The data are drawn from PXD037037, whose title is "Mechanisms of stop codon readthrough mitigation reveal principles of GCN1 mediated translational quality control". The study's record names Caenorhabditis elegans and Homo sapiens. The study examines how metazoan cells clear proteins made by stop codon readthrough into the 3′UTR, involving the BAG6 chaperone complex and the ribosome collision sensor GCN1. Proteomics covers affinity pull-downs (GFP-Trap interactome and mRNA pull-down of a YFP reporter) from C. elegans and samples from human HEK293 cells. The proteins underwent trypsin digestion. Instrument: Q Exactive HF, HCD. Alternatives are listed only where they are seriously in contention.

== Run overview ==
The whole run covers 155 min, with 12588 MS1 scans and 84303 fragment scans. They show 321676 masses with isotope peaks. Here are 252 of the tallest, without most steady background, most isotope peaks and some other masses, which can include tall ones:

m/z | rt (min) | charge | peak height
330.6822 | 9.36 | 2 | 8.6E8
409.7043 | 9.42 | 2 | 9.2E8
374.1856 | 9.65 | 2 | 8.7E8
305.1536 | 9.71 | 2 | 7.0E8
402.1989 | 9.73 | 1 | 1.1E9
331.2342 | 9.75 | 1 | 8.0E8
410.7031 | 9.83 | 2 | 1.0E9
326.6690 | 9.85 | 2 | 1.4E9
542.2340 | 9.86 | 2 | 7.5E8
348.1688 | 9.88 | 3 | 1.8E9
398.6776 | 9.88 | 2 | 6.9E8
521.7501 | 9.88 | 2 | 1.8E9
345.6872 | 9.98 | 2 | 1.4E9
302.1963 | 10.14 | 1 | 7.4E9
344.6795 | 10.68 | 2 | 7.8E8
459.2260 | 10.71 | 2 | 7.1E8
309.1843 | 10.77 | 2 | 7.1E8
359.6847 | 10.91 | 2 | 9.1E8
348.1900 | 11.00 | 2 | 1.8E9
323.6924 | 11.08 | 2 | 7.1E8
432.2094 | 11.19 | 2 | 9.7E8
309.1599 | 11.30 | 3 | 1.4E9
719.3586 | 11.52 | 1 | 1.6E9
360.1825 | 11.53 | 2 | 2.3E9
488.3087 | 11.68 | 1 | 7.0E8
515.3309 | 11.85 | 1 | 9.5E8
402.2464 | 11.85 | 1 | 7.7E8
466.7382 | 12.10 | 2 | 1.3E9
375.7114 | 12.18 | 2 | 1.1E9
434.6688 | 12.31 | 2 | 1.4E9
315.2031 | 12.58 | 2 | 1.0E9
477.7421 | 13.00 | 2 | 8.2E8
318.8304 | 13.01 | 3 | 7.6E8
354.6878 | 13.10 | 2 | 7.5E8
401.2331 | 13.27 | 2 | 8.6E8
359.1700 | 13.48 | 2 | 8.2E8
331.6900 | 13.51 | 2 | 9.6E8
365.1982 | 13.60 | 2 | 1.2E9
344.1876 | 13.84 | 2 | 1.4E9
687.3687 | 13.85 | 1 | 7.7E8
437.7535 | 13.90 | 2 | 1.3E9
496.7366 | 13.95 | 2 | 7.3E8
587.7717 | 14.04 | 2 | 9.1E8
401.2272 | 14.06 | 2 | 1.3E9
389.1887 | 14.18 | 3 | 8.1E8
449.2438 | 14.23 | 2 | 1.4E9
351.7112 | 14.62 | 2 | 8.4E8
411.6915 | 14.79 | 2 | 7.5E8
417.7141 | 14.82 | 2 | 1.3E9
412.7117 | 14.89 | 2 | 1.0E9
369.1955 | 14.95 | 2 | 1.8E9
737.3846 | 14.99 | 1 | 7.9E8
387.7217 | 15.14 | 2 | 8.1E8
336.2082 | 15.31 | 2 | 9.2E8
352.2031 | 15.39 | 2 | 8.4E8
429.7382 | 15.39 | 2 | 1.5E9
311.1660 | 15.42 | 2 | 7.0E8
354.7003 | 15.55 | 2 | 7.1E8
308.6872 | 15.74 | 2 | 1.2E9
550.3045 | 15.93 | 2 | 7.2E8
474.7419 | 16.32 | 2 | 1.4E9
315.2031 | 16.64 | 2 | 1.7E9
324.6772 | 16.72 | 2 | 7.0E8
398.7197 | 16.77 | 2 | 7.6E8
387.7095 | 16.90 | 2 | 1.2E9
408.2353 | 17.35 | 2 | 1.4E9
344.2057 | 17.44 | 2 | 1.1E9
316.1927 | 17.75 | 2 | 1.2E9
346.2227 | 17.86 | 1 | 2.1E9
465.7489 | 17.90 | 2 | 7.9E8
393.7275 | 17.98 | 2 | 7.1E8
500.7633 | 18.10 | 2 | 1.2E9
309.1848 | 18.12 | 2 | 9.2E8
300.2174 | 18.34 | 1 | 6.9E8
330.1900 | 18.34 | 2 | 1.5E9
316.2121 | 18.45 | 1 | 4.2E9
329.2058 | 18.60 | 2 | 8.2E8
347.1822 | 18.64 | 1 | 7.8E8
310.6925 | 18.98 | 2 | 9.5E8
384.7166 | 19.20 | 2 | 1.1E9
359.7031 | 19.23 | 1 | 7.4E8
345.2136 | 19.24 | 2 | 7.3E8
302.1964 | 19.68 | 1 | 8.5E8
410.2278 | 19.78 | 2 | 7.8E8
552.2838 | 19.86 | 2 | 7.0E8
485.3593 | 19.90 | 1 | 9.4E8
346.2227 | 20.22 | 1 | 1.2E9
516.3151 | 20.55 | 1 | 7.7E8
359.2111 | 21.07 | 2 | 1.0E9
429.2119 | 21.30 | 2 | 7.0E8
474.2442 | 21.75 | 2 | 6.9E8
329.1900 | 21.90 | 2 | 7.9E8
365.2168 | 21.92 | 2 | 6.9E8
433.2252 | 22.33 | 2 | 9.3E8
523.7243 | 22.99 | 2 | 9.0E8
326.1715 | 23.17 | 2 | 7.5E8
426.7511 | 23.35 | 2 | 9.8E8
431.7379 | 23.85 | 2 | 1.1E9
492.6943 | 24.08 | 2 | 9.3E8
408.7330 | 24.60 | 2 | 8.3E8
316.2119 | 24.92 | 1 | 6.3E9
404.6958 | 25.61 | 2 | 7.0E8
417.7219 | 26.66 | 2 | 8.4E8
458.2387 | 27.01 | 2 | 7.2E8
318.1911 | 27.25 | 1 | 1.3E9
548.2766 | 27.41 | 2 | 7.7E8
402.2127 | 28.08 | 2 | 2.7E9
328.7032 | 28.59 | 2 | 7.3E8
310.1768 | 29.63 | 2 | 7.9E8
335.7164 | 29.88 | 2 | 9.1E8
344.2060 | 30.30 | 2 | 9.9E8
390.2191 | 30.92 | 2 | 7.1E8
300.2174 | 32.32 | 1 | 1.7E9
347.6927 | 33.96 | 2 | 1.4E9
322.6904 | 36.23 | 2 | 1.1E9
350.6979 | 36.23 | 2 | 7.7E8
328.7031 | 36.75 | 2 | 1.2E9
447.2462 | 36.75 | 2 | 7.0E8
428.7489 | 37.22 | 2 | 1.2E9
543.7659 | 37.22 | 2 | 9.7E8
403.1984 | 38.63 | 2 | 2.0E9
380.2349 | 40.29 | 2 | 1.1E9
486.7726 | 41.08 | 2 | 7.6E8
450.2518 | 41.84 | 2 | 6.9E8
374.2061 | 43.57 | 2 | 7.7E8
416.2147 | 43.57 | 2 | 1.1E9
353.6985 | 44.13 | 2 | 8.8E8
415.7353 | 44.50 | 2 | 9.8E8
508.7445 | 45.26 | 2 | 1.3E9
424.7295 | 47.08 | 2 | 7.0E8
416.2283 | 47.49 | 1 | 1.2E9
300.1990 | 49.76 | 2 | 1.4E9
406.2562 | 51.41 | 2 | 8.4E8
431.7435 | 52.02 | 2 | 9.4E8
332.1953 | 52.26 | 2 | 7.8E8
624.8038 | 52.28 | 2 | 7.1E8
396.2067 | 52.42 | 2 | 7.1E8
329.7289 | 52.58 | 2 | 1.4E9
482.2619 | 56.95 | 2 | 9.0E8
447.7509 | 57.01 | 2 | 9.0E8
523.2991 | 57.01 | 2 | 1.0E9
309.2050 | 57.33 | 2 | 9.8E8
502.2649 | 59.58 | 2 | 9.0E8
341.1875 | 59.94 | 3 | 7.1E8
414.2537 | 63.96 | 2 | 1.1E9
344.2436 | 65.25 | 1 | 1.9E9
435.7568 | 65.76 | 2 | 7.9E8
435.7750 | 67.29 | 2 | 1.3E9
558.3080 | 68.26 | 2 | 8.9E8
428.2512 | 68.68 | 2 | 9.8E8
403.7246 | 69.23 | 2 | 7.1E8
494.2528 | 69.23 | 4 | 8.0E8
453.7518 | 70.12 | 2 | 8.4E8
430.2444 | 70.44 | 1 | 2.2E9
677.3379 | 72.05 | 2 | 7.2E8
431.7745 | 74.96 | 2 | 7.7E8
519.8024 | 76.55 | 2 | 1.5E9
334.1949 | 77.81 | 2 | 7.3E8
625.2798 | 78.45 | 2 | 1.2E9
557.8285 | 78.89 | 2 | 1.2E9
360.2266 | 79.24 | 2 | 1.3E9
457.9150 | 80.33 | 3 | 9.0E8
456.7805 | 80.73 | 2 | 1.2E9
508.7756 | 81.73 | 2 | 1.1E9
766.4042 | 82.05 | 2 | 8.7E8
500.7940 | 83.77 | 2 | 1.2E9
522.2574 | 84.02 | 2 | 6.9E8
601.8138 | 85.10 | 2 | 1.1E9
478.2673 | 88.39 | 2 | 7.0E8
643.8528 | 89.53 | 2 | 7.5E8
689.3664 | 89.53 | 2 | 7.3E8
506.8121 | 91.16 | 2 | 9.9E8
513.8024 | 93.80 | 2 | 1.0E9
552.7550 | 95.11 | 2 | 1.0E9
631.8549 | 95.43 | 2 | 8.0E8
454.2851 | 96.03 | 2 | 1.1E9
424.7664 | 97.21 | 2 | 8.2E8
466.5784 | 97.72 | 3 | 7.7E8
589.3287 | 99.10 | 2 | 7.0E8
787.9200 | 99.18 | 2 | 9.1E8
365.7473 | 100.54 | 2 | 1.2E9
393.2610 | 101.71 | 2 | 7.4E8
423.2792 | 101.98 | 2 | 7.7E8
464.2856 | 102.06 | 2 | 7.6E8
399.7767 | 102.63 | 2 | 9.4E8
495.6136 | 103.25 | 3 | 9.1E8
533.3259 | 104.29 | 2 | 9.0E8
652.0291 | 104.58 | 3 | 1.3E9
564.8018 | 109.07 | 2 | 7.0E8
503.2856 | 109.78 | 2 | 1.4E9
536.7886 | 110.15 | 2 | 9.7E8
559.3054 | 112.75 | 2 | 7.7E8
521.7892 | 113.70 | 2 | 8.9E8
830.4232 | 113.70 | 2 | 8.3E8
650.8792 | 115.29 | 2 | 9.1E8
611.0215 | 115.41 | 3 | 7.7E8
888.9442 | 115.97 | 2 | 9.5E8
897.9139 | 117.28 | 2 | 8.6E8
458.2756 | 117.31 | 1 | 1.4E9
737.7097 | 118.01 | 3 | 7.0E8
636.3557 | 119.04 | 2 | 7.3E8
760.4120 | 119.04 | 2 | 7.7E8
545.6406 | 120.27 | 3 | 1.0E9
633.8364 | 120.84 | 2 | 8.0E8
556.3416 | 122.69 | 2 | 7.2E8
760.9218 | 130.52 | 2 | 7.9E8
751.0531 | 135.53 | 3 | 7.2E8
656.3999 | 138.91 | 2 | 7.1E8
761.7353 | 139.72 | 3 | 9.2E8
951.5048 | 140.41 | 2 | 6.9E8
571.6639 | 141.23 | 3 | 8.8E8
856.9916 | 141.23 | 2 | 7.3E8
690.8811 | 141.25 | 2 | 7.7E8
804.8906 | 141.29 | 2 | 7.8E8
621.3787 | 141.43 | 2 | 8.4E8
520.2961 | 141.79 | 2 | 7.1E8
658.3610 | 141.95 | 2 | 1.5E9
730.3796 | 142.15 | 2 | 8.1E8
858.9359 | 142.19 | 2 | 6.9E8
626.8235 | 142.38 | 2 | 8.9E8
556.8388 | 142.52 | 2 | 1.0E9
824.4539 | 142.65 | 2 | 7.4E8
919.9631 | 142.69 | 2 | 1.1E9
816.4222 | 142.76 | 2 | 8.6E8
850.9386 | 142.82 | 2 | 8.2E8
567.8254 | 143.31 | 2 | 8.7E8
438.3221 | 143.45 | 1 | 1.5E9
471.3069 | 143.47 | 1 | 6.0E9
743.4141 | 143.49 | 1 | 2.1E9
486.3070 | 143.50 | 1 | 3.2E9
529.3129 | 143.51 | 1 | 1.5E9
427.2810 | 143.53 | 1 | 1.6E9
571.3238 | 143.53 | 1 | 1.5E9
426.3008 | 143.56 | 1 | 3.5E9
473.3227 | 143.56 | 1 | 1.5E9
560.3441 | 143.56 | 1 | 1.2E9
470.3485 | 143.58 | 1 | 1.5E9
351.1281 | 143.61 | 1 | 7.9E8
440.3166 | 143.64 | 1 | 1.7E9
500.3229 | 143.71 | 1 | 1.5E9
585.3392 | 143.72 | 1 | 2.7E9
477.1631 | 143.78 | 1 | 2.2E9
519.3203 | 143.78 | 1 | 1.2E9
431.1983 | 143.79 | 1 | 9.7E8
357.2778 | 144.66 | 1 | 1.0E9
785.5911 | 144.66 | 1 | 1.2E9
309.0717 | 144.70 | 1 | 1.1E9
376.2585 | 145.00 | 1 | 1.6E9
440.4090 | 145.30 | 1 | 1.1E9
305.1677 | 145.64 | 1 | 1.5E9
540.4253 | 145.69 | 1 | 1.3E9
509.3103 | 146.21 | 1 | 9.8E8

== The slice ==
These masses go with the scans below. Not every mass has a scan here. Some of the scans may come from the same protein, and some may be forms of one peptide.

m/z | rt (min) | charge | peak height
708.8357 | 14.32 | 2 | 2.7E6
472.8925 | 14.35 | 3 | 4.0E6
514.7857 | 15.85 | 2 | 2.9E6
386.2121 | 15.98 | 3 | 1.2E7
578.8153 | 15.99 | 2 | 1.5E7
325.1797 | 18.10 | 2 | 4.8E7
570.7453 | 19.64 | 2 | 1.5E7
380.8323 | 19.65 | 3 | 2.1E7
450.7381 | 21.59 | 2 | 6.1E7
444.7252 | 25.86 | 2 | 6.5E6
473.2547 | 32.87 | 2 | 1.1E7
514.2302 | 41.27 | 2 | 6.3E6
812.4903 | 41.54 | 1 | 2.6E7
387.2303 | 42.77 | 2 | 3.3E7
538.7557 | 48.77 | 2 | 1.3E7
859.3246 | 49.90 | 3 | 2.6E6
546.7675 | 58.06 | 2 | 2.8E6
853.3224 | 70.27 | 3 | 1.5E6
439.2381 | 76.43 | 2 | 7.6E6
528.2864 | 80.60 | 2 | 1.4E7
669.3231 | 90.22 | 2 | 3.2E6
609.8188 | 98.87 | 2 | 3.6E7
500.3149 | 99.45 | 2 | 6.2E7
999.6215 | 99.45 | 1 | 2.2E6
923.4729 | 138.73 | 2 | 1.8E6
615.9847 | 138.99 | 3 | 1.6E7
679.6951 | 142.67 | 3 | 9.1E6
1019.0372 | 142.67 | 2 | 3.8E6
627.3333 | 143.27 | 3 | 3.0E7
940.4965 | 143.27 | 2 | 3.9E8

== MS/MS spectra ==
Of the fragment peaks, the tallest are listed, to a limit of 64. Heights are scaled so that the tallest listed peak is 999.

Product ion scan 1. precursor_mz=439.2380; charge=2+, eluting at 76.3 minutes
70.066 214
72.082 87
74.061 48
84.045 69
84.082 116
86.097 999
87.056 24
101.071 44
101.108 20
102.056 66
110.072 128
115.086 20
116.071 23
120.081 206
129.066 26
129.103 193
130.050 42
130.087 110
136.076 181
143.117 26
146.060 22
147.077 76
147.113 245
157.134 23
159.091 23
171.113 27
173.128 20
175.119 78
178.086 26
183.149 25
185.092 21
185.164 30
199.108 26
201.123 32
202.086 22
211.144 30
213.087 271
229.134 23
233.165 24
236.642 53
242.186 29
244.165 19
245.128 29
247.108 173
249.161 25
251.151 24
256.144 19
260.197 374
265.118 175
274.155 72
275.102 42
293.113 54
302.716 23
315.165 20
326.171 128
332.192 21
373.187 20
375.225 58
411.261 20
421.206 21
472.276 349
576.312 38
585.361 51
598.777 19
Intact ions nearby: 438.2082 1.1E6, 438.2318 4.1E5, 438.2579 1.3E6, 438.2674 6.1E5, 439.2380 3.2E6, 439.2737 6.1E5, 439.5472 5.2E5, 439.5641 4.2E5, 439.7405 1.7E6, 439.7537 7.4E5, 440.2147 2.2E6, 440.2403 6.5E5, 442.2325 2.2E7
Putative IDs:
* EYLPDIK, 98%
Source protein: glutamine--fructose-6-phosphate transaminase (isomerizing) (gfat-1, Q19130)
Assigned peaks:
imm P 70.066
imm E-H2O 84.045
imm K-NH3 84.082
imm L/I 86.097
imm K 101.108
a1 102.056
y1-H2O 129.103
y1-NH3 130.087
imm Y 136.076
y1 147.113
internal LP-CO 183.149
internal PD-CO 185.092
internal LP 211.144
internal PD 213.087
y4^2 236.642
y2-H2O 242.186
y2 260.197
a2 265.118
b2-H2O 275.102
b2 293.113
internal LPD 326.171
y3 375.225
y4 472.276
y5 585.361

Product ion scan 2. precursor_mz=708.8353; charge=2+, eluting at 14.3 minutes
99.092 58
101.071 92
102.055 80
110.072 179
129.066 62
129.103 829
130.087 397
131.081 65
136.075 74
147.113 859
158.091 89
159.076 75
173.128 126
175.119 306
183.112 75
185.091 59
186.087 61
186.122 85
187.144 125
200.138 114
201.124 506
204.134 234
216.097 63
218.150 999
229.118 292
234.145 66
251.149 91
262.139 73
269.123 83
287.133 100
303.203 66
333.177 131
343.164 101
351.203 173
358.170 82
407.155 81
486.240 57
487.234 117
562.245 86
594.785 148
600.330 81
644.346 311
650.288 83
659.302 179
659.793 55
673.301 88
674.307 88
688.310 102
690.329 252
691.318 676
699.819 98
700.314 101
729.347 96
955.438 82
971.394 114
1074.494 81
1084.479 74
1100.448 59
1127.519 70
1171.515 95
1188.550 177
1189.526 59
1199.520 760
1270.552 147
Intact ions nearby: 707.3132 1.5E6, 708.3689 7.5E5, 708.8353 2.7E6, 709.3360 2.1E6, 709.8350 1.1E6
Putative IDs:
* VENTERPEEDAK, 99%
Source protein: ATP-dependent RNA helicase (CELE_F55F8.2, P91340)
Assigned peaks:
imm E 102.055
y1-H2O 129.103
y1-NH3 130.087
y1 147.113
y2-H2O 200.138
a2 201.124
internal NT 216.097
y2 218.150
b2 229.118
y3 333.177
b3 343.164
y8^2 487.234
y10^2 594.785
y11-H2O^2 650.288
y11^2 659.302
y6 688.310
precursor-H2O^2 699.819
precursor-NH3^2 700.314
b6 729.347
b8 955.438
y9 1074.494
b9 1084.479
y10-NH3 1171.515
y10 1188.550
b10 1199.520
b11 1270.552

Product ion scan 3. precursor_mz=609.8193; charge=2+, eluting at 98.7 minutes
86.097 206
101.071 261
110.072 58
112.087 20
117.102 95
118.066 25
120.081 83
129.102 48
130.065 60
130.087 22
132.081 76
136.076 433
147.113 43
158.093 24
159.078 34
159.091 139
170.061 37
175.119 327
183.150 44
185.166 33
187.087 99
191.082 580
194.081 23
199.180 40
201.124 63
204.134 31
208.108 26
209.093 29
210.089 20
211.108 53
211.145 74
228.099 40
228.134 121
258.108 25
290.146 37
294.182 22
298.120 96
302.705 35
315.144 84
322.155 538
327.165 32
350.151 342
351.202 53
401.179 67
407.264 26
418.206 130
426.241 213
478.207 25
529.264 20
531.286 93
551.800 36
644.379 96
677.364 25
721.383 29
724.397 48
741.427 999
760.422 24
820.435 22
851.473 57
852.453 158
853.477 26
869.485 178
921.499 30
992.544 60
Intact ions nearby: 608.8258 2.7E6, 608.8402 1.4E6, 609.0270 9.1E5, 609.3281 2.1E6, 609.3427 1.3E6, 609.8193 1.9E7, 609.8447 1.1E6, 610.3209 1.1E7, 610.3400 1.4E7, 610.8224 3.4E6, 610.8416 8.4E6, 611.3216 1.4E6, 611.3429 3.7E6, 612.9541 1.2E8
Putative IDs:
* YWQPLIQDR, 99%
Source protein: PERMeable eggshell (perm-4, O44144)
Assigned peaks:
imm L/I 86.097
imm Q 101.071
imm R-NH3 112.087
imm Y 136.076
y1-NH3 158.093
imm W 159.091
y1 175.119
internal PL-CO 183.150
internal PL 211.145
y2 290.146
internal WQ 315.144
a2 322.155
b2 350.151
y3-NH3 401.179
y3 418.206
y7-H2O^2 426.241
b3 478.207
y4 531.286
y5 644.379
y6-NH3 724.397
y6 741.427
y7-H2O 851.473
y7-NH3 852.453
y7 869.485

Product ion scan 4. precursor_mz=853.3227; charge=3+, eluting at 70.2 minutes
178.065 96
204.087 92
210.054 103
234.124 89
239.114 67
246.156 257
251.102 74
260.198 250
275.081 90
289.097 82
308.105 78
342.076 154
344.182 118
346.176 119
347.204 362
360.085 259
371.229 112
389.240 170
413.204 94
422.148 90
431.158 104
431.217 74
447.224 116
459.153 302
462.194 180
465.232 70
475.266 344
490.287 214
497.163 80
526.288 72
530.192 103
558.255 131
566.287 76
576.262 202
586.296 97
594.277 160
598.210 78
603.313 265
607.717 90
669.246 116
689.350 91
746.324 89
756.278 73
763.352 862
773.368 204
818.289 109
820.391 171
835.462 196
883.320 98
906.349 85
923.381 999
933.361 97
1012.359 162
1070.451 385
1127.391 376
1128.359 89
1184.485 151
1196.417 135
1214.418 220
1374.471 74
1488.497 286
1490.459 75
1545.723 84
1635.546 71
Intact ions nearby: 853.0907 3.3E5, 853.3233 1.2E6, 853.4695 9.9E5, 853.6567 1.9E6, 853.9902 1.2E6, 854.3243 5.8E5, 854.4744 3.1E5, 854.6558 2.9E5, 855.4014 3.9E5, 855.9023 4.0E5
Putative IDs:
* C[Pyro-carbamidomethyl]SEVATHDEDSC[Carbamidomethyl]NFC[Carbamidomethyl]C[Carbamidomethyl]QQTAR, 70%
Source protein: PERMeable eggshell (perm-4, O44144), if the peptide is right
Assigned peaks:
internal TH 239.114
y2 246.156
internal C[Carbamidomethyl]N 275.081
internal C[Carbamidomethyl]Q 289.097
internal FC[Carbamidomethyl] 308.105
b3-H2O 342.076
y3 347.204
b3 360.085
internal C[Carbamidomethyl]NF 422.148
a4 431.158
b4 459.153
y7^2 462.194
y4 475.266
internal HDED 497.163
b5 530.192
y5-NH3 586.296
y5 603.313
b11^2 607.717
y6-NH3 746.324
y6 763.352
b14^2 818.289
b8 883.320
y7-NH3 906.349
y7 923.381
b9 1012.359
y8 1070.451
b10 1127.391
y9 1184.485
b11-H2O 1196.417
b11 1214.418
b12 1374.471
b13 1488.497
b14 1635.546

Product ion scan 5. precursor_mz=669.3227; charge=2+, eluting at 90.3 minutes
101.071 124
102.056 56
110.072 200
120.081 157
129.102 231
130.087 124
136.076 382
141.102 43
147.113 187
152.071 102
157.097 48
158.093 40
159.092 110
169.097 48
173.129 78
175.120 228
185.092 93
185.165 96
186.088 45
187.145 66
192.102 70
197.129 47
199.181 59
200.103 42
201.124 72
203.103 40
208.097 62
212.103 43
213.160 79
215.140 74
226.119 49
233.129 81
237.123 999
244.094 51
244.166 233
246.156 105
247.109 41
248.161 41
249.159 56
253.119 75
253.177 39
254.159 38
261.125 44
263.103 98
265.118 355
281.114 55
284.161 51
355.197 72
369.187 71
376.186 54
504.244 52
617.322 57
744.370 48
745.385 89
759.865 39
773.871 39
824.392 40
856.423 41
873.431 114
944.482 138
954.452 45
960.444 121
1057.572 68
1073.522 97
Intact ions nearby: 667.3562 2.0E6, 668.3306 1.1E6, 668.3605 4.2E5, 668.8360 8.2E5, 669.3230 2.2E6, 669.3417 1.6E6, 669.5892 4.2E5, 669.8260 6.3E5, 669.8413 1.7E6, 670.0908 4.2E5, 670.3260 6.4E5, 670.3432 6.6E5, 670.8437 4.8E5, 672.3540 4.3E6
Putative IDs:
* TYLSEANWEPK, 99%
Source protein: PERMeable eggshell (perm-4, O44144)
Assigned peaks:
imm E 102.056
y1-H2O 129.102
y1-NH3 130.087
imm Y 136.076
y1 147.113
internal AN-CO 158.093
imm W 159.092
internal LS-CO 173.129
internal AN 186.088
internal LS 201.124
a2 237.123
y2 244.166
b2-H2O 247.109
b2 265.118
y3-H2O 355.197
y6 744.370
y8 960.444
y9 1073.522

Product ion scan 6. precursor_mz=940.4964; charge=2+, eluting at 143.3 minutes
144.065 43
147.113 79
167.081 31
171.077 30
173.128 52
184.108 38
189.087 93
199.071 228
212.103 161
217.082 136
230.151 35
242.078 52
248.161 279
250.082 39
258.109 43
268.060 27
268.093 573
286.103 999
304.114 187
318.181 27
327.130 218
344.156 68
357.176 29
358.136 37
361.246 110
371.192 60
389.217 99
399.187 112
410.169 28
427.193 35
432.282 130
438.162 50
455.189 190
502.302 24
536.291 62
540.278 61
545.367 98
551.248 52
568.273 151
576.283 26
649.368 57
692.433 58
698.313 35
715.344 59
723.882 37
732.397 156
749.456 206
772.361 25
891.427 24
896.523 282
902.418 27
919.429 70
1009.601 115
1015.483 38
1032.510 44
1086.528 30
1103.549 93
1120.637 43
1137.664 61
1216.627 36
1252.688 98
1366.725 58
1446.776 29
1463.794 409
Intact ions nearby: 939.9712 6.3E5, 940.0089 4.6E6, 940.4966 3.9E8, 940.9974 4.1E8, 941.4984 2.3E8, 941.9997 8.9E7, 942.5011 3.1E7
Putative IDs:
* DTSLPNDQLFGFLAITK, 99%
Source protein: PERMeable eggshell (perm-4, O44144)
Assigned peaks:
y1 147.113
internal PN-CO 184.108
a2 189.087
b2-H2O 199.071
internal PN 212.103
b2 217.082
y2-H2O 230.151
y2 248.161
b3-H2O 286.103
b3 304.114
internal LFG 318.181
internal PND 327.130
internal DQL 357.176
internal NDQ 358.136
y3 361.246
internal QLF 389.217
b4-H2O 399.187
y4 432.282
internal PNDQ 455.189
y5 545.367
internal PNDQL 568.273
y6 692.433
internal PNDQLF 715.344
y13-NH3^2 723.882
y13^2 732.397
y7 749.456
y8 896.523
y9 1009.601
y10-NH3 1120.637
y10 1137.664
y11 1252.688
y12 1366.725
y13-NH3 1446.776
y13 1463.794

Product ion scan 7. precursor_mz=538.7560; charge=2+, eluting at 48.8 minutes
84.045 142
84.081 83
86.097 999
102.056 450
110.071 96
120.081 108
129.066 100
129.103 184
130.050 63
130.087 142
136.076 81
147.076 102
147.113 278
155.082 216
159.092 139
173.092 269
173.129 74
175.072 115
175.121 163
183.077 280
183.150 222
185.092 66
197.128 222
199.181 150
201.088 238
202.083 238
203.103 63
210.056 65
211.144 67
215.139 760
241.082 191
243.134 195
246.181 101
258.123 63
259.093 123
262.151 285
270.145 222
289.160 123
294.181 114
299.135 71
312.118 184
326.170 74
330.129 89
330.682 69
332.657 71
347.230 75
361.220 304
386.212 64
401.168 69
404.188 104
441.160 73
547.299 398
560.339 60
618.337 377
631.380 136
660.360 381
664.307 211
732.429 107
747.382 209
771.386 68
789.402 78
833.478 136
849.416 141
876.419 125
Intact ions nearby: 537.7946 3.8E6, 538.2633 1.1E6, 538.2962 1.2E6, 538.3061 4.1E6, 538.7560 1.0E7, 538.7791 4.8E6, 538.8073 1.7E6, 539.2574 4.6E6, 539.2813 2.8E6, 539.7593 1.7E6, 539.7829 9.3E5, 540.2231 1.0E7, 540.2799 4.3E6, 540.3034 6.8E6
Putative IDs:
* EAEEAWVSR, 99%
Source protein: Protein phosphatase ppm-1.A (ppm-1.A, Q19775)
Assigned peaks:
imm E-H2O 84.045
a1 102.056
imm W 159.092
a2 173.092
y1 175.121
b2-H2O 183.077
b2 201.088
y2 262.151
b3-H2O 312.118
b3 330.129
y3 361.220
internal AEEA 401.168
b4-H2O 441.160
y4 547.299
y5 618.337
y6 747.382
y7 876.419

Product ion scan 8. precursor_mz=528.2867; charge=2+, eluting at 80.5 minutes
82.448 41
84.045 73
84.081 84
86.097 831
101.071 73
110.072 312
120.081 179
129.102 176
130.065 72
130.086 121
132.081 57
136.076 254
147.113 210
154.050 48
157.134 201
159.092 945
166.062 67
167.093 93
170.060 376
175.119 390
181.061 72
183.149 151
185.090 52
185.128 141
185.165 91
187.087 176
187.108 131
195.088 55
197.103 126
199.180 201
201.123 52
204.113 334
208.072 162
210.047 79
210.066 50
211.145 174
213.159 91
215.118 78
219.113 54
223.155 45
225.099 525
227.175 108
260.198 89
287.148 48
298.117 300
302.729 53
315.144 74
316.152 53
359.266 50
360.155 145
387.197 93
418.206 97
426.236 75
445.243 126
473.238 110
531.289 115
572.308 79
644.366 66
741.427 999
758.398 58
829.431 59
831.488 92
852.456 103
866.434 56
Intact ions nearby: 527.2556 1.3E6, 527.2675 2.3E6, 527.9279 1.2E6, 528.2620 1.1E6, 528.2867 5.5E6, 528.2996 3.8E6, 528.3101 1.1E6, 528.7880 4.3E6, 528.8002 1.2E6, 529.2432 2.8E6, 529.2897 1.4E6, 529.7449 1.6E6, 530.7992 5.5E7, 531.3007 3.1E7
Compared with scan 3, this peptide measures about 163.07 Da lighter. Recurring here: that scan's y1, y3, y4 and y6. Moved by the same mass: that scan's b3 to 315.144 (b2 here).
Putative IDs:
* WQPLIQDR, 98%
Source protein: PERMeable eggshell (perm-4, O44144)
Assigned peaks:
imm Q-NH3 84.045
imm L/I 86.097
imm Q 101.071
imm W 159.092
y1 175.119
a2 287.148
b2-NH3 298.117
b2 315.144
y3 418.206
y7-H2O^2 426.236
y4 531.289
y6 741.427
y7-NH3 852.456

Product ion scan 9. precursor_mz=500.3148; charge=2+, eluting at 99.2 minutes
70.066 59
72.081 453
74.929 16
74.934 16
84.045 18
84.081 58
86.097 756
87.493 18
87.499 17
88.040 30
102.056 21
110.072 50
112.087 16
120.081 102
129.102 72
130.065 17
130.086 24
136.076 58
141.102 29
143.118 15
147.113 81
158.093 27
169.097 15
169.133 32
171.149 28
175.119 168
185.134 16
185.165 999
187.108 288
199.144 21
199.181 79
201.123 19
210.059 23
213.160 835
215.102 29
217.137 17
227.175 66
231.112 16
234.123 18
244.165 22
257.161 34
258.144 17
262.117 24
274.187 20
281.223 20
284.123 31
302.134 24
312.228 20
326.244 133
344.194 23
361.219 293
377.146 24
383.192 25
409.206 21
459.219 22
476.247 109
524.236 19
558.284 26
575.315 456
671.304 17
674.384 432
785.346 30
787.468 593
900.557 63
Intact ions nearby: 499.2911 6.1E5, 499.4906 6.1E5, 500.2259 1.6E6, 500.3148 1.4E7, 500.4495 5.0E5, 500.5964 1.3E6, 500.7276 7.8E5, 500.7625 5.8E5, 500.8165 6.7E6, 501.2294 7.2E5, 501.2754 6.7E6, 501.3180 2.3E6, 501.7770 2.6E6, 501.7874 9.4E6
Putative IDs:
* VLLVVDSVR, 99%
Source protein: PERMeable eggshell (perm-4, O44144)
Assigned peaks:
imm V 72.081
imm L/I 86.097
imm D 88.040
imm R-NH3 112.087
y1-NH3 158.093
internal SV-H2O 169.097
internal VV-CO 171.149
y1 175.119
a2 185.165
internal SV 187.108
internal VV 199.144
internal LL-CO 199.181
b2 213.160
internal VD 215.102
internal LL 227.175
y2-NH3 257.161
y2 274.187
internal VDS-H2O 284.123
internal VDS 302.134
internal LVV 312.228
b3 326.244
y3-NH3 344.194
y3 361.219
y4-NH3 459.219
y4 476.247
y5-NH3 558.284
y5 575.315
y6 674.384
y7 787.468
y8 900.557

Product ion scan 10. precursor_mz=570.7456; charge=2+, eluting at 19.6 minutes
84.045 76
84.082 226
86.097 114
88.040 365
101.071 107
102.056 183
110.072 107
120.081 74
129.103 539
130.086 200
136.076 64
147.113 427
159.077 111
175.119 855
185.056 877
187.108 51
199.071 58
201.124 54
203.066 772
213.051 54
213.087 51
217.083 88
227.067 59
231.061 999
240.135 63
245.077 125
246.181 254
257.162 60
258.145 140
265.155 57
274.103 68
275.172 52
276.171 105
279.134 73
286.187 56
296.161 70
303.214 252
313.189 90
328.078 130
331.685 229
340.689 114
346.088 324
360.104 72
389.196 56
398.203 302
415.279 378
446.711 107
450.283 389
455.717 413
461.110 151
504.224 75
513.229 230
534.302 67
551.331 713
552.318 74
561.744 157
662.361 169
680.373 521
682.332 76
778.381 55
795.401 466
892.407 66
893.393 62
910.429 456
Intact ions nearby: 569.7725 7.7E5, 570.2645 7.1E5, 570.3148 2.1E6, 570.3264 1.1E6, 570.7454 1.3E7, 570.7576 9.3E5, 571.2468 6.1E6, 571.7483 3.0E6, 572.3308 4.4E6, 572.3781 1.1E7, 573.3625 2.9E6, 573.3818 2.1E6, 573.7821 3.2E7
Putative IDs:
* DDDDETFKR, 99%
Source protein: PERMeable eggshell (perm-4, O44144)
Assigned peaks:
imm E-H2O 84.045
imm K-NH3 84.082
a1 88.040
imm E 102.056
imm F 120.081
y1 175.119
a2 203.066
b2-H2O 213.051
internal DE-CO 217.083
internal DE-H2O 227.067
b2 231.061
internal DE 245.077
y4^2 276.171
y2-NH3 286.187
y2 303.214
b3-H2O 328.078
y5-H2O^2 331.685
y5^2 340.689
b3 346.088
internal DDE 360.104
y6-H2O^2 389.196
y6^2 398.203
y7-H2O^2 446.711
y3 450.283
y7^2 455.717
y8-H2O^2 504.224
y8^2 513.229
y4-NH3 534.302
y4 551.331
precursor-H2O^2 561.744
y5-H2O 662.361
y5 680.373
y6-NH3 778.381
y6 795.401
y7-NH3 893.393
y7 910.429

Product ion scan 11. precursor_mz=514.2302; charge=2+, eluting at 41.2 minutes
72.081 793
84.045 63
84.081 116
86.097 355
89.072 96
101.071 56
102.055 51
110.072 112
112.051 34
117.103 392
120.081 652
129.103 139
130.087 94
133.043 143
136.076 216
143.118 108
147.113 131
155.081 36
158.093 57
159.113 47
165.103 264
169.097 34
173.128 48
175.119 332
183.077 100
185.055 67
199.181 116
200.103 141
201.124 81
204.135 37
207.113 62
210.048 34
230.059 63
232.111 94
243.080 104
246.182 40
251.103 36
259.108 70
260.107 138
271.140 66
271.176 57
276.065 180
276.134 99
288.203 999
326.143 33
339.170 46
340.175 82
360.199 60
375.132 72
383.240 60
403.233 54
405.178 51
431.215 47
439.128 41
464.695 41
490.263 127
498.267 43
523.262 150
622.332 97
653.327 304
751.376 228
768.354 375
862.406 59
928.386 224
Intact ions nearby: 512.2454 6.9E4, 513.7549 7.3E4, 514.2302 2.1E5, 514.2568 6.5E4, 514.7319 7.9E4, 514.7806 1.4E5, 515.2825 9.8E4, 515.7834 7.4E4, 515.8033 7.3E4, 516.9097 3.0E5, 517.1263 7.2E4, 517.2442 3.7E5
Putative IDs:
* VC[Carbamidomethyl]DYSDIR, 99%
Source protein: Probable amino acid transporter skat-1 (skat-1, P34479)
Assigned peaks:
imm V 72.081
imm L/I 86.097
imm C(cam) 133.043
imm Y 136.076
y1-NH3 158.093
y1 175.119
a2 232.111
internal YS 251.103
b2 260.107
y2-NH3 271.176
internal C[Carbamidomethyl]D 276.065
y2 288.203
b3 375.132
y3 403.233
internal C[Carbamidomethyl]DY 439.128
y7^2 464.695
y4 490.263
y5 653.327
y6 768.354
y7 928.386

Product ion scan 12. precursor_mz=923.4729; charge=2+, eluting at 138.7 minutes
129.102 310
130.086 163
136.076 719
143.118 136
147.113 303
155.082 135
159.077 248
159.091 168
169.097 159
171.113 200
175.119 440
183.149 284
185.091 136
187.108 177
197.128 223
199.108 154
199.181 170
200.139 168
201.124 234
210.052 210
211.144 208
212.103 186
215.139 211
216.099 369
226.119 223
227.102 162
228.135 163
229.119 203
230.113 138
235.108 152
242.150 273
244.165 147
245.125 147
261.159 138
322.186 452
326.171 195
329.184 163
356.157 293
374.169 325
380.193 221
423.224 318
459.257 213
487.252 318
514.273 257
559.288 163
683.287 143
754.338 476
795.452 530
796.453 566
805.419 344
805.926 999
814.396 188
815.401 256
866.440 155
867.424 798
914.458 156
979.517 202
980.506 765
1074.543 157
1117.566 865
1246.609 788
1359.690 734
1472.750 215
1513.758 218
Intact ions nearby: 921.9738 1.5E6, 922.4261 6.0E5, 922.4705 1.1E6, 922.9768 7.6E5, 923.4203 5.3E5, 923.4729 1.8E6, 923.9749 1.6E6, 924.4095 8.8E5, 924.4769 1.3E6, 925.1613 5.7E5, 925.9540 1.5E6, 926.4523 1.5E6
Putative IDs:
* ASSQLLEHLISSEEFR, 99%
Source protein: Protein phosphatase ppm-1.A (ppm-1.A, Q19775)
Assigned peaks:
b2 159.077
y1 175.119
y2 322.186
internal SQL 329.184
b4-H2O 356.157
b4 374.169
internal LEH 380.193
a5 459.257
b5 487.252
y9^2 559.288
y6 754.338
b8 866.440
y7 867.424
precursor-H2O^2 914.458
b9 979.517
y8 980.506
y9 1117.566
y10 1246.609
y11 1359.690

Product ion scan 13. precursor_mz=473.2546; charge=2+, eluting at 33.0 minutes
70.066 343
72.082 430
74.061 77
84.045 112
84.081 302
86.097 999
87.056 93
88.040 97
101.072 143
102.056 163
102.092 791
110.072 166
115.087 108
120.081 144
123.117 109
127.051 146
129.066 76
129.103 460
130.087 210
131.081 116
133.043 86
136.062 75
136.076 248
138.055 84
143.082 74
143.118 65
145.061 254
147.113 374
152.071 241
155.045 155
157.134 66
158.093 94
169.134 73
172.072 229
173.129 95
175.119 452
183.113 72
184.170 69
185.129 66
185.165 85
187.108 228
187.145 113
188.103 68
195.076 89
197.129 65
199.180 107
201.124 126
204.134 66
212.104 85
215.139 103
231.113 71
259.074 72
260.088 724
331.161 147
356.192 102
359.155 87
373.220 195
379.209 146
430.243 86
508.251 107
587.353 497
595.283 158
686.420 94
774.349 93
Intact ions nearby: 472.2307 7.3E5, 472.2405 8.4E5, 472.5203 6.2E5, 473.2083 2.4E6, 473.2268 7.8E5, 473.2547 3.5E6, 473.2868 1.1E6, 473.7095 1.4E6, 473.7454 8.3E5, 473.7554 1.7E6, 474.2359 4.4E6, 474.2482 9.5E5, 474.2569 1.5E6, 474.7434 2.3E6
Putative IDs:
* SGDVITPTR, 98%
Source protein: Probable amino acid transporter skat-1 (skat-1, P34479)
Assigned peaks:
imm P 70.066
imm V 72.082
imm T 74.061
imm L/I 86.097
imm D 88.040
b2-H2O 127.051
b2 145.061
y1-NH3 158.093
y1 175.119
b3 260.088
a4 331.161
y3-NH3 356.192
b4 359.155
y3 373.220
y5 587.353
y6 686.420

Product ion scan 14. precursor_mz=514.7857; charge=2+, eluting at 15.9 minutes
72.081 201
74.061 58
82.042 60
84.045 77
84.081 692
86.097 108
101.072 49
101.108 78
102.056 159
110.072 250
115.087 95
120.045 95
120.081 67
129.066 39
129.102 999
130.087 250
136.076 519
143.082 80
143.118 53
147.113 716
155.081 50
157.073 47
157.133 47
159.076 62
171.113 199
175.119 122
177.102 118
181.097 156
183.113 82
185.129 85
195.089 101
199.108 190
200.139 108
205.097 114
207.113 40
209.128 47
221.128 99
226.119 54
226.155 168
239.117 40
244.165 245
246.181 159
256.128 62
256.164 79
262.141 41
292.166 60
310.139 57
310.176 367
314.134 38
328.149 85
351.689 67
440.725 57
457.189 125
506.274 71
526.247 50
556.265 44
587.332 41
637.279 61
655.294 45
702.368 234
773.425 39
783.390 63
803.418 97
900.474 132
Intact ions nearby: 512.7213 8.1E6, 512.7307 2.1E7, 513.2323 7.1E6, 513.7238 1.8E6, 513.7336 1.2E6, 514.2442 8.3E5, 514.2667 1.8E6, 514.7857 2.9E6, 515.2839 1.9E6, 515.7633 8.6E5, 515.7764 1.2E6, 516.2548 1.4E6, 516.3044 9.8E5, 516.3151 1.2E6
Putative IDs:
* KPTPTEEVK, 99%
Source protein: PERMeable eggshell (perm-4, O44144)
Assigned peaks:
imm V 72.081
imm T 74.061
imm E-H2O 84.045
imm K-NH3 84.081
a1 101.108
imm E 102.056
y1-H2O 129.102
y1-NH3 130.087
y1 147.113
b2-NH3 209.128
b2 226.155
y2 246.181
internal PTE-H2O 310.139
b3-NH3 310.176
internal PTE 328.149
y6^2 351.689
precursor-NH3^2 506.274
internal PTEEV 556.265
internal PTPTEE 655.294
y6 702.368
b7 783.390
y7 803.418
y8 900.474

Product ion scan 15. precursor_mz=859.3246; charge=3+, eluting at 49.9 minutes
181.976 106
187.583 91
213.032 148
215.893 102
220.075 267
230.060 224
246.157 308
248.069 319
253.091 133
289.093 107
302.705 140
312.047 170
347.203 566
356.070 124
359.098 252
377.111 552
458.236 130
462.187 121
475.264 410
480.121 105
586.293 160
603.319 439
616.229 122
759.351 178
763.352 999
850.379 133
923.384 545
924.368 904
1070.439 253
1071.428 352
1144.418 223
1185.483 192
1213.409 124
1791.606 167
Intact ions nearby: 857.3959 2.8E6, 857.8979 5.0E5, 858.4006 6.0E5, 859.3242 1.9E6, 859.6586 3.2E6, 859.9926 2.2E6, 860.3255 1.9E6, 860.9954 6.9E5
Putative IDs:
* C[Carbamidomethyl]SEVATHDEDSC[Carbamidomethyl]N[Deamidated]FC[Carbamidomethyl]C[Carbamidomethyl]QQTAR, 40%
Source protein: PERMeable eggshell (perm-4, O44144), if the peptide is right
Assigned peaks:
a2 220.075
b2-H2O 230.060
y2 246.157
b2 248.069
internal HD 253.091
y3 347.203
b3-H2O 359.098
b3 377.111
y4-NH3 458.236
y7^2 462.187
y4 475.264
y5-NH3 586.293
y5 603.319
b11^2 616.229
y6 763.352
y7 923.384
y8 1070.439
b10 1144.418
y9 1185.483
y14 1791.606

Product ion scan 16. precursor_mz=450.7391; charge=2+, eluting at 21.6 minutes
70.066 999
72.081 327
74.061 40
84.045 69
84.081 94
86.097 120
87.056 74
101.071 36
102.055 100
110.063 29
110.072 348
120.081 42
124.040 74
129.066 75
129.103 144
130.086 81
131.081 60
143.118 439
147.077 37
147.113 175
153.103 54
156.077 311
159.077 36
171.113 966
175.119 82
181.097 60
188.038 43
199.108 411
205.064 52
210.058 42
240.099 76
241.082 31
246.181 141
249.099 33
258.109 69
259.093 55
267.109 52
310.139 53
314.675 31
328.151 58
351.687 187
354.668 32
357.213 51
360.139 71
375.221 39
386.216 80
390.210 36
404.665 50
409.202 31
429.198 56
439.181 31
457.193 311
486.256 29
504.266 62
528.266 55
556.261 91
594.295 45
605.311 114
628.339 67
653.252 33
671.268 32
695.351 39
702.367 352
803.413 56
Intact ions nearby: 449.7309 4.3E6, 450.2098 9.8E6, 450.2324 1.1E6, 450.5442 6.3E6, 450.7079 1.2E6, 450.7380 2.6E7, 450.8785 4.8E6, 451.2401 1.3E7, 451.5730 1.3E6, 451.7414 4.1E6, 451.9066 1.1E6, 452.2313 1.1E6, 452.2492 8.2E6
Compared with scan 14, the neutral mass is about 128.09 Da lighter. The peaks in common include that scan's y1, y2, y6, y6^2 and y7.
Putative IDs:
* PTPTEEVK, 99%
Source protein: PERMeable eggshell (perm-4, O44144)
Assigned peaks:
imm P 70.066
imm V 72.081
imm T 74.061
imm E-H2O 84.045
imm K-NH3 84.081
imm E 102.055
y1-H2O 129.103
y1-NH3 130.086
y1 147.113
a2 171.113
b2-H2O 181.097
b2 199.108
internal EE-H2O 241.082
y2 246.181
internal EE 259.093
internal PTE-H2O 310.139
internal PTE 328.151
y6^2 351.687
y3-H2O 357.213
internal TEE 360.139
y3 375.221
internal TPTE 429.198
internal PTEE 457.193
y4-H2O 486.256
y4 504.266
internal PTEEV 556.261
y5 605.311
y6 702.367
y7 803.413

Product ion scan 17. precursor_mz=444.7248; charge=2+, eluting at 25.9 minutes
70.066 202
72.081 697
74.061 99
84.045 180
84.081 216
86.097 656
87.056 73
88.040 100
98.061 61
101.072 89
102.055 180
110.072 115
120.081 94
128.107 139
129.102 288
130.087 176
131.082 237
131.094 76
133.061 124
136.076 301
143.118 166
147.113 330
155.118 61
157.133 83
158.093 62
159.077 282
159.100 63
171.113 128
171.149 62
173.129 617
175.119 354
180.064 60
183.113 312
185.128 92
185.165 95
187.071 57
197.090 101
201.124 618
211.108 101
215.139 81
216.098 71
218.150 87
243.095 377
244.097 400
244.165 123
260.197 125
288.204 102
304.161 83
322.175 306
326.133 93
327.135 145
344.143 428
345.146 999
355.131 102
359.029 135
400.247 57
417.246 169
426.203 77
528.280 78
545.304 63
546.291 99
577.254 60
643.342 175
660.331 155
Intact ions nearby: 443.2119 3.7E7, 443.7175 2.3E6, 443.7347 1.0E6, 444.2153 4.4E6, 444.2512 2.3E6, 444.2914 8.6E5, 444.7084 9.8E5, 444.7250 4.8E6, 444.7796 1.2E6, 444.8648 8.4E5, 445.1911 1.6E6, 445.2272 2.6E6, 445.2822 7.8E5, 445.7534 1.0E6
Putative IDs:
* SASPEELR, 95%
Source protein: L-aminoadipate-semialdehyde dehydrogenase-phosphopantetheinyl transferase (CELE_T04G9.4, Q22171)
Assigned peaks:
imm P 70.066
imm E-H2O 84.045
imm L/I 86.097
imm E 102.055
a2 131.082
y1-NH3 158.093
b2 159.077
y1 175.119
y2 288.204
y5^2 322.175
y3 417.246
y4-H2O 528.280
y4 546.291
y5 643.342

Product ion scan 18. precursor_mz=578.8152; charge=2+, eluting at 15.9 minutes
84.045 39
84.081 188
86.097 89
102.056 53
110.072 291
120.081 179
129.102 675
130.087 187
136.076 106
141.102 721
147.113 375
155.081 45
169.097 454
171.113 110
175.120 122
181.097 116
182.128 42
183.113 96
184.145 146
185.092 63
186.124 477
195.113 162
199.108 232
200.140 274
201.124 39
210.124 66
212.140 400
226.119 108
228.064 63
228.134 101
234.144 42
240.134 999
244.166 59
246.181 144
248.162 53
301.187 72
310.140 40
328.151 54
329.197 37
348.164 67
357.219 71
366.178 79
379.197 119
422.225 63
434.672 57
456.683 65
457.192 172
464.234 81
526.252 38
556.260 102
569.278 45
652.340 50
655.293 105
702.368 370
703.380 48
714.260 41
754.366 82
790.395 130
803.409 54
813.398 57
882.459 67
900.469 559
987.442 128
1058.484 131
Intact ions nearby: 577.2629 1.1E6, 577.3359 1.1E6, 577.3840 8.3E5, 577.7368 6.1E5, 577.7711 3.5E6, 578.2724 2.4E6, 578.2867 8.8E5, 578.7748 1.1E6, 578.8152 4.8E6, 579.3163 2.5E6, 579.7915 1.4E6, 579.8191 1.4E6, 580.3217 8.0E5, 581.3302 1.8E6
Against scan 14, the neutral mass is about 128.06 Da heavier. The peaks in common include scan 14's y1, y2, y6, y7 and y8.
Putative IDs:
* GAKPTPTEEVK, 99%
Source protein: PERMeable eggshell (perm-4, O44144)
Assigned peaks:
imm E-H2O 84.045
imm K-NH3 84.081
imm E 102.056
y1-H2O 129.102
y1-NH3 130.087
y1 147.113
b5^2 228.134
b3-NH3 240.134
y2 246.181
internal PTE-H2O 310.140
internal PTE 328.151
internal PTEE 457.192
internal PTPTE 526.252
internal PTEEV 556.260
internal PTPTEE 655.293
y6 702.368
y7 803.409
y8-H2O 882.459
y8 900.469

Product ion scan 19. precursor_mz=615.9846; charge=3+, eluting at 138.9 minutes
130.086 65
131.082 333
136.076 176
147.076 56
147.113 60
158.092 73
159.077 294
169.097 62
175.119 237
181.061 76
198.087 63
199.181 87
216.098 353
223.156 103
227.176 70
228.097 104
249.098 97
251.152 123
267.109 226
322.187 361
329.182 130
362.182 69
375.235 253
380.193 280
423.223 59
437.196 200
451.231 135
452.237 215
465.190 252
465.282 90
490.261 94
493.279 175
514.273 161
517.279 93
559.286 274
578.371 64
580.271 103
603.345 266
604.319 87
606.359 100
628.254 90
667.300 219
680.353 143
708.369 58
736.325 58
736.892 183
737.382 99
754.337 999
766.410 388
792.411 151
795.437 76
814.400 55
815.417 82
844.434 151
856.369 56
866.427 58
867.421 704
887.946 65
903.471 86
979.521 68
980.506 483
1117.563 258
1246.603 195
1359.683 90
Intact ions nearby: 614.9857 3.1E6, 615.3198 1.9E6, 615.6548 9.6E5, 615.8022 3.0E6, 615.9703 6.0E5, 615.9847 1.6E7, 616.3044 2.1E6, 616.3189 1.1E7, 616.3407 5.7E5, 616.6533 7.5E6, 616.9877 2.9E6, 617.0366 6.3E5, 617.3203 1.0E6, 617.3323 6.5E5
Same neutral mass as scan 12, at another charge and at about the same time. Shared peaks include that scan's y2, y6, y7, y8, y9, y9^2, y10 and y11.
Putative IDs:
* ASSQLLEHLISSEEFR, 99%
Source protein: Protein phosphatase ppm-1.A (ppm-1.A, Q19775)
Assigned peaks:
a2 131.082
y1-NH3 158.092
b2 159.077
y1 175.119
internal SQ-H2O 198.087
internal LL-CO 199.181
internal SQ 216.098
internal HL-CO 223.156
internal LL 227.176
b3-H2O 228.097
internal EH-H2O 249.098
internal HL 251.152
internal EH 267.109
y2 322.187
internal SQL 329.182
internal LEH-H2O 362.182
internal LEH 380.193
y3 451.231
b9^2 490.261
internal LLEH 493.279
y9^2 559.286
y4 580.271
y5 667.300
y11^2 680.353
y6-H2O 736.325
y12^2 736.892
y6 754.337
y13-NH3^2 792.411
y14^2 844.434
b8 866.427
y7 867.421
y15^2 887.946
b9 979.521
y8 980.506
y9 1117.563
y10 1246.603
y11 1359.683

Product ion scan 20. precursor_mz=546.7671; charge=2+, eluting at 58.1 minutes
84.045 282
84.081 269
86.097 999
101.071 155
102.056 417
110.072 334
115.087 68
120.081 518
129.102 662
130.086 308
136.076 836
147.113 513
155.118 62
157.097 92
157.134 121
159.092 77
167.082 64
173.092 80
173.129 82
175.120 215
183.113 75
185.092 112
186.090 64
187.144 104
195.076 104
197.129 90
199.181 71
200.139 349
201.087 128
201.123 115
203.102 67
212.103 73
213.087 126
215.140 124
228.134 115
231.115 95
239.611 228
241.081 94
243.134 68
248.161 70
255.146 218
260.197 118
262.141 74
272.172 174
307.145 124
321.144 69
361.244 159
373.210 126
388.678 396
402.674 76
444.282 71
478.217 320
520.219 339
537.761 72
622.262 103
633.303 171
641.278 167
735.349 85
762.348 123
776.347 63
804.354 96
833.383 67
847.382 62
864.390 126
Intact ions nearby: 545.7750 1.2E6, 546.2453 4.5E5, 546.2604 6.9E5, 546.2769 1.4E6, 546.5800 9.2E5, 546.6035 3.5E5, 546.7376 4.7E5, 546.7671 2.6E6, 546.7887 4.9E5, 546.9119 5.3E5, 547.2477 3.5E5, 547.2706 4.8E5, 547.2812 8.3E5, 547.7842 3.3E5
Putative IDs:
* QEEDMVTLK, 90%
Source protein: Protein phosphatase ppm-1.A (ppm-1.A, Q19775)
Assigned peaks:
imm E-H2O 84.045
imm K-NH3 84.081
imm L/I 86.097
a1 101.071
imm E 102.056
y1-H2O 129.102
y1-NH3 130.086
y1 147.113
b2-NH3 241.081
y2 260.197
y3 361.244
precursor-H2O^2 537.761

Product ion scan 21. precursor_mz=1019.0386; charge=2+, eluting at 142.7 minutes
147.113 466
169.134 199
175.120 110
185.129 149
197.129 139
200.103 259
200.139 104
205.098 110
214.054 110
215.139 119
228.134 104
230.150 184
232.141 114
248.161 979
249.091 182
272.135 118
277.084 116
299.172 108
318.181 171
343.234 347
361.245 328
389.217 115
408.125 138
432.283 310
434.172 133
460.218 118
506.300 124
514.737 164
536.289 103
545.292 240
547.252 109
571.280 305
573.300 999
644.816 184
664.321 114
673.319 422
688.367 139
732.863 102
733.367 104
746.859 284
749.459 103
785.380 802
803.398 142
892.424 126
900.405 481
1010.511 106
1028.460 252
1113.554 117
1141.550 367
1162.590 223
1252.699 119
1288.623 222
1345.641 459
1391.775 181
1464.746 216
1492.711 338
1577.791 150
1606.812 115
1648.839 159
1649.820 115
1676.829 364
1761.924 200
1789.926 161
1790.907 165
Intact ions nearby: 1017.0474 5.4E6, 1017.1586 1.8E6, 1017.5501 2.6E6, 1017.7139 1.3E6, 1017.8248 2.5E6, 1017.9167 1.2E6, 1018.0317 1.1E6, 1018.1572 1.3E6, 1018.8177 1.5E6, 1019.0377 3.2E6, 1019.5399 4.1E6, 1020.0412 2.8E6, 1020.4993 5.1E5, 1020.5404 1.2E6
Compared with scan 6, this peptide measures about 157.08 Da heavier. The peaks in common include that scan's y1, y2, y3, y4, y7 and y11.
Putative IDs:
* RDTSLPN[Deamidated]DQLFGFLAITK, 99%
Source protein: PERMeable eggshell (perm-4, O44144)
Assigned peaks:
y1 147.113
internal LA 185.129
internal IT-H2O 197.129
internal FG 205.098
internal IT 215.139
y2-H2O 230.150
y2 248.161
b2 272.135
internal LFG 318.181
y3-H2O 343.234
y3 361.245
internal QLF 389.217
y4 432.283
b4 460.218
b9^2 514.737
b10^2 571.280
b5 573.300
b11^2 644.816
b12-H2O^2 664.321
b12^2 673.319
b13^2 746.859
y7 749.459
b7 785.380
b14^2 803.398
b8 900.405
b9 1028.460
a10 1113.554
b10 1141.550
y11 1252.699
b11 1288.623
b12 1345.641
b13 1492.711
a15 1648.839
b15 1676.829
a16 1761.924
b16 1789.926

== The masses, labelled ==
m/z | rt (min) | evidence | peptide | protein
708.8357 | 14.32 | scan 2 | VENTERPEEDAK | ATP-dependent RNA helicase (P91340)
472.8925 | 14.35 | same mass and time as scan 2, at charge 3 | VENTERPEEDAK | ATP-dependent RNA helicase (P91340)
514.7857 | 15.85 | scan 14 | KPTPTEEVK | perm-4
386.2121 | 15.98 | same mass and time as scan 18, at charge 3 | GAKPTPTEEVK | perm-4
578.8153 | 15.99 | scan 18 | GAKPTPTEEVK | perm-4
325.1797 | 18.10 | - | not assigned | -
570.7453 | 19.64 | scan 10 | DDDDETFKR | perm-4
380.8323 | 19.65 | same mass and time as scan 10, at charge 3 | DDDDETFKR | perm-4
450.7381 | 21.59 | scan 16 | PTPTEEVK | perm-4
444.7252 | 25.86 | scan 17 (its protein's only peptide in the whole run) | SASPEELR | L-aminoadipate-semialdehyde dehydrogenase-phosphopantetheinyl transferase (Q22171) (rests on one peptide)
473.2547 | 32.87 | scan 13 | SGDVITPTR | skat-1
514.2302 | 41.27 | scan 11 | VC[Carbamidomethyl]DYSDIR | skat-1
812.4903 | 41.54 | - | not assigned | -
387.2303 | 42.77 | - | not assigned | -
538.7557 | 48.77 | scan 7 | EAEEAWVSR | ppm-1.A
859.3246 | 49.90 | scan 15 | C[Carbamidomethyl]SEVATHDEDSC[Carbamidomethyl]N[Deamidated]FC[Carbamidomethyl]C[Carbamidomethyl]QQTAR (only a guess) | perm-4, if the peptide is right
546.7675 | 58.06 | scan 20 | QEEDMVTLK | ppm-1.A
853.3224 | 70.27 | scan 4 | C[Pyro-carbamidomethyl]SEVATHDEDSC[Carbamidomethyl]NFC[Carbamidomethyl]C[Carbamidomethyl]QQTAR (uncertain) | perm-4, if the peptide is right
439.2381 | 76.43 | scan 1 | EYLPDIK | gfat-1
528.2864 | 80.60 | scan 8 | WQPLIQDR | perm-4
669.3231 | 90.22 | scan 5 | TYLSEANWEPK | perm-4
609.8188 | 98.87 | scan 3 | YWQPLIQDR | perm-4
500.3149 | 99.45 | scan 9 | VLLVVDSVR | perm-4
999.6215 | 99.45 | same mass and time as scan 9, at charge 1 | VLLVVDSVR | perm-4
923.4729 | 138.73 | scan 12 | ASSQLLEHLISSEEFR | ppm-1.A
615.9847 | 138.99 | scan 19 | ASSQLLEHLISSEEFR | ppm-1.A
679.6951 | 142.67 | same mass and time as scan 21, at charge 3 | RDTSLPN[Deamidated]DQLFGFLAITK | perm-4
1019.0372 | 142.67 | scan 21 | RDTSLPN[Deamidated]DQLFGFLAITK | perm-4
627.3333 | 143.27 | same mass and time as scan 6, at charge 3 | DTSLPNDQLFGFLAITK | perm-4
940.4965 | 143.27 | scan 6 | DTSLPNDQLFGFLAITK | perm-4

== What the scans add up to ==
- Scans 3, 5, 6, 8, 9, 10, 14, 16, 18 and 21: 10 peptides of PERMeable eggshell (perm-4, O44144). These scans cover residues 17-27, 61-69, 78-86, 133-159 and 192-202 of its 331 residues. Scans 4 and 15 may belong here too.
- Scans 7, 12, 19 and 20: 3 peptides of Protein phosphatase ppm-1.A (ppm-1.A, Q19775). These scans cover residues 156-171, 393-401 and 421-429 of its 468 residues.
- Scans 11 and 13: 2 peptides of Probable amino acid transporter skat-1 (skat-1, P34479). These scans cover residues 33-41 and 113-120 of its 460 residues.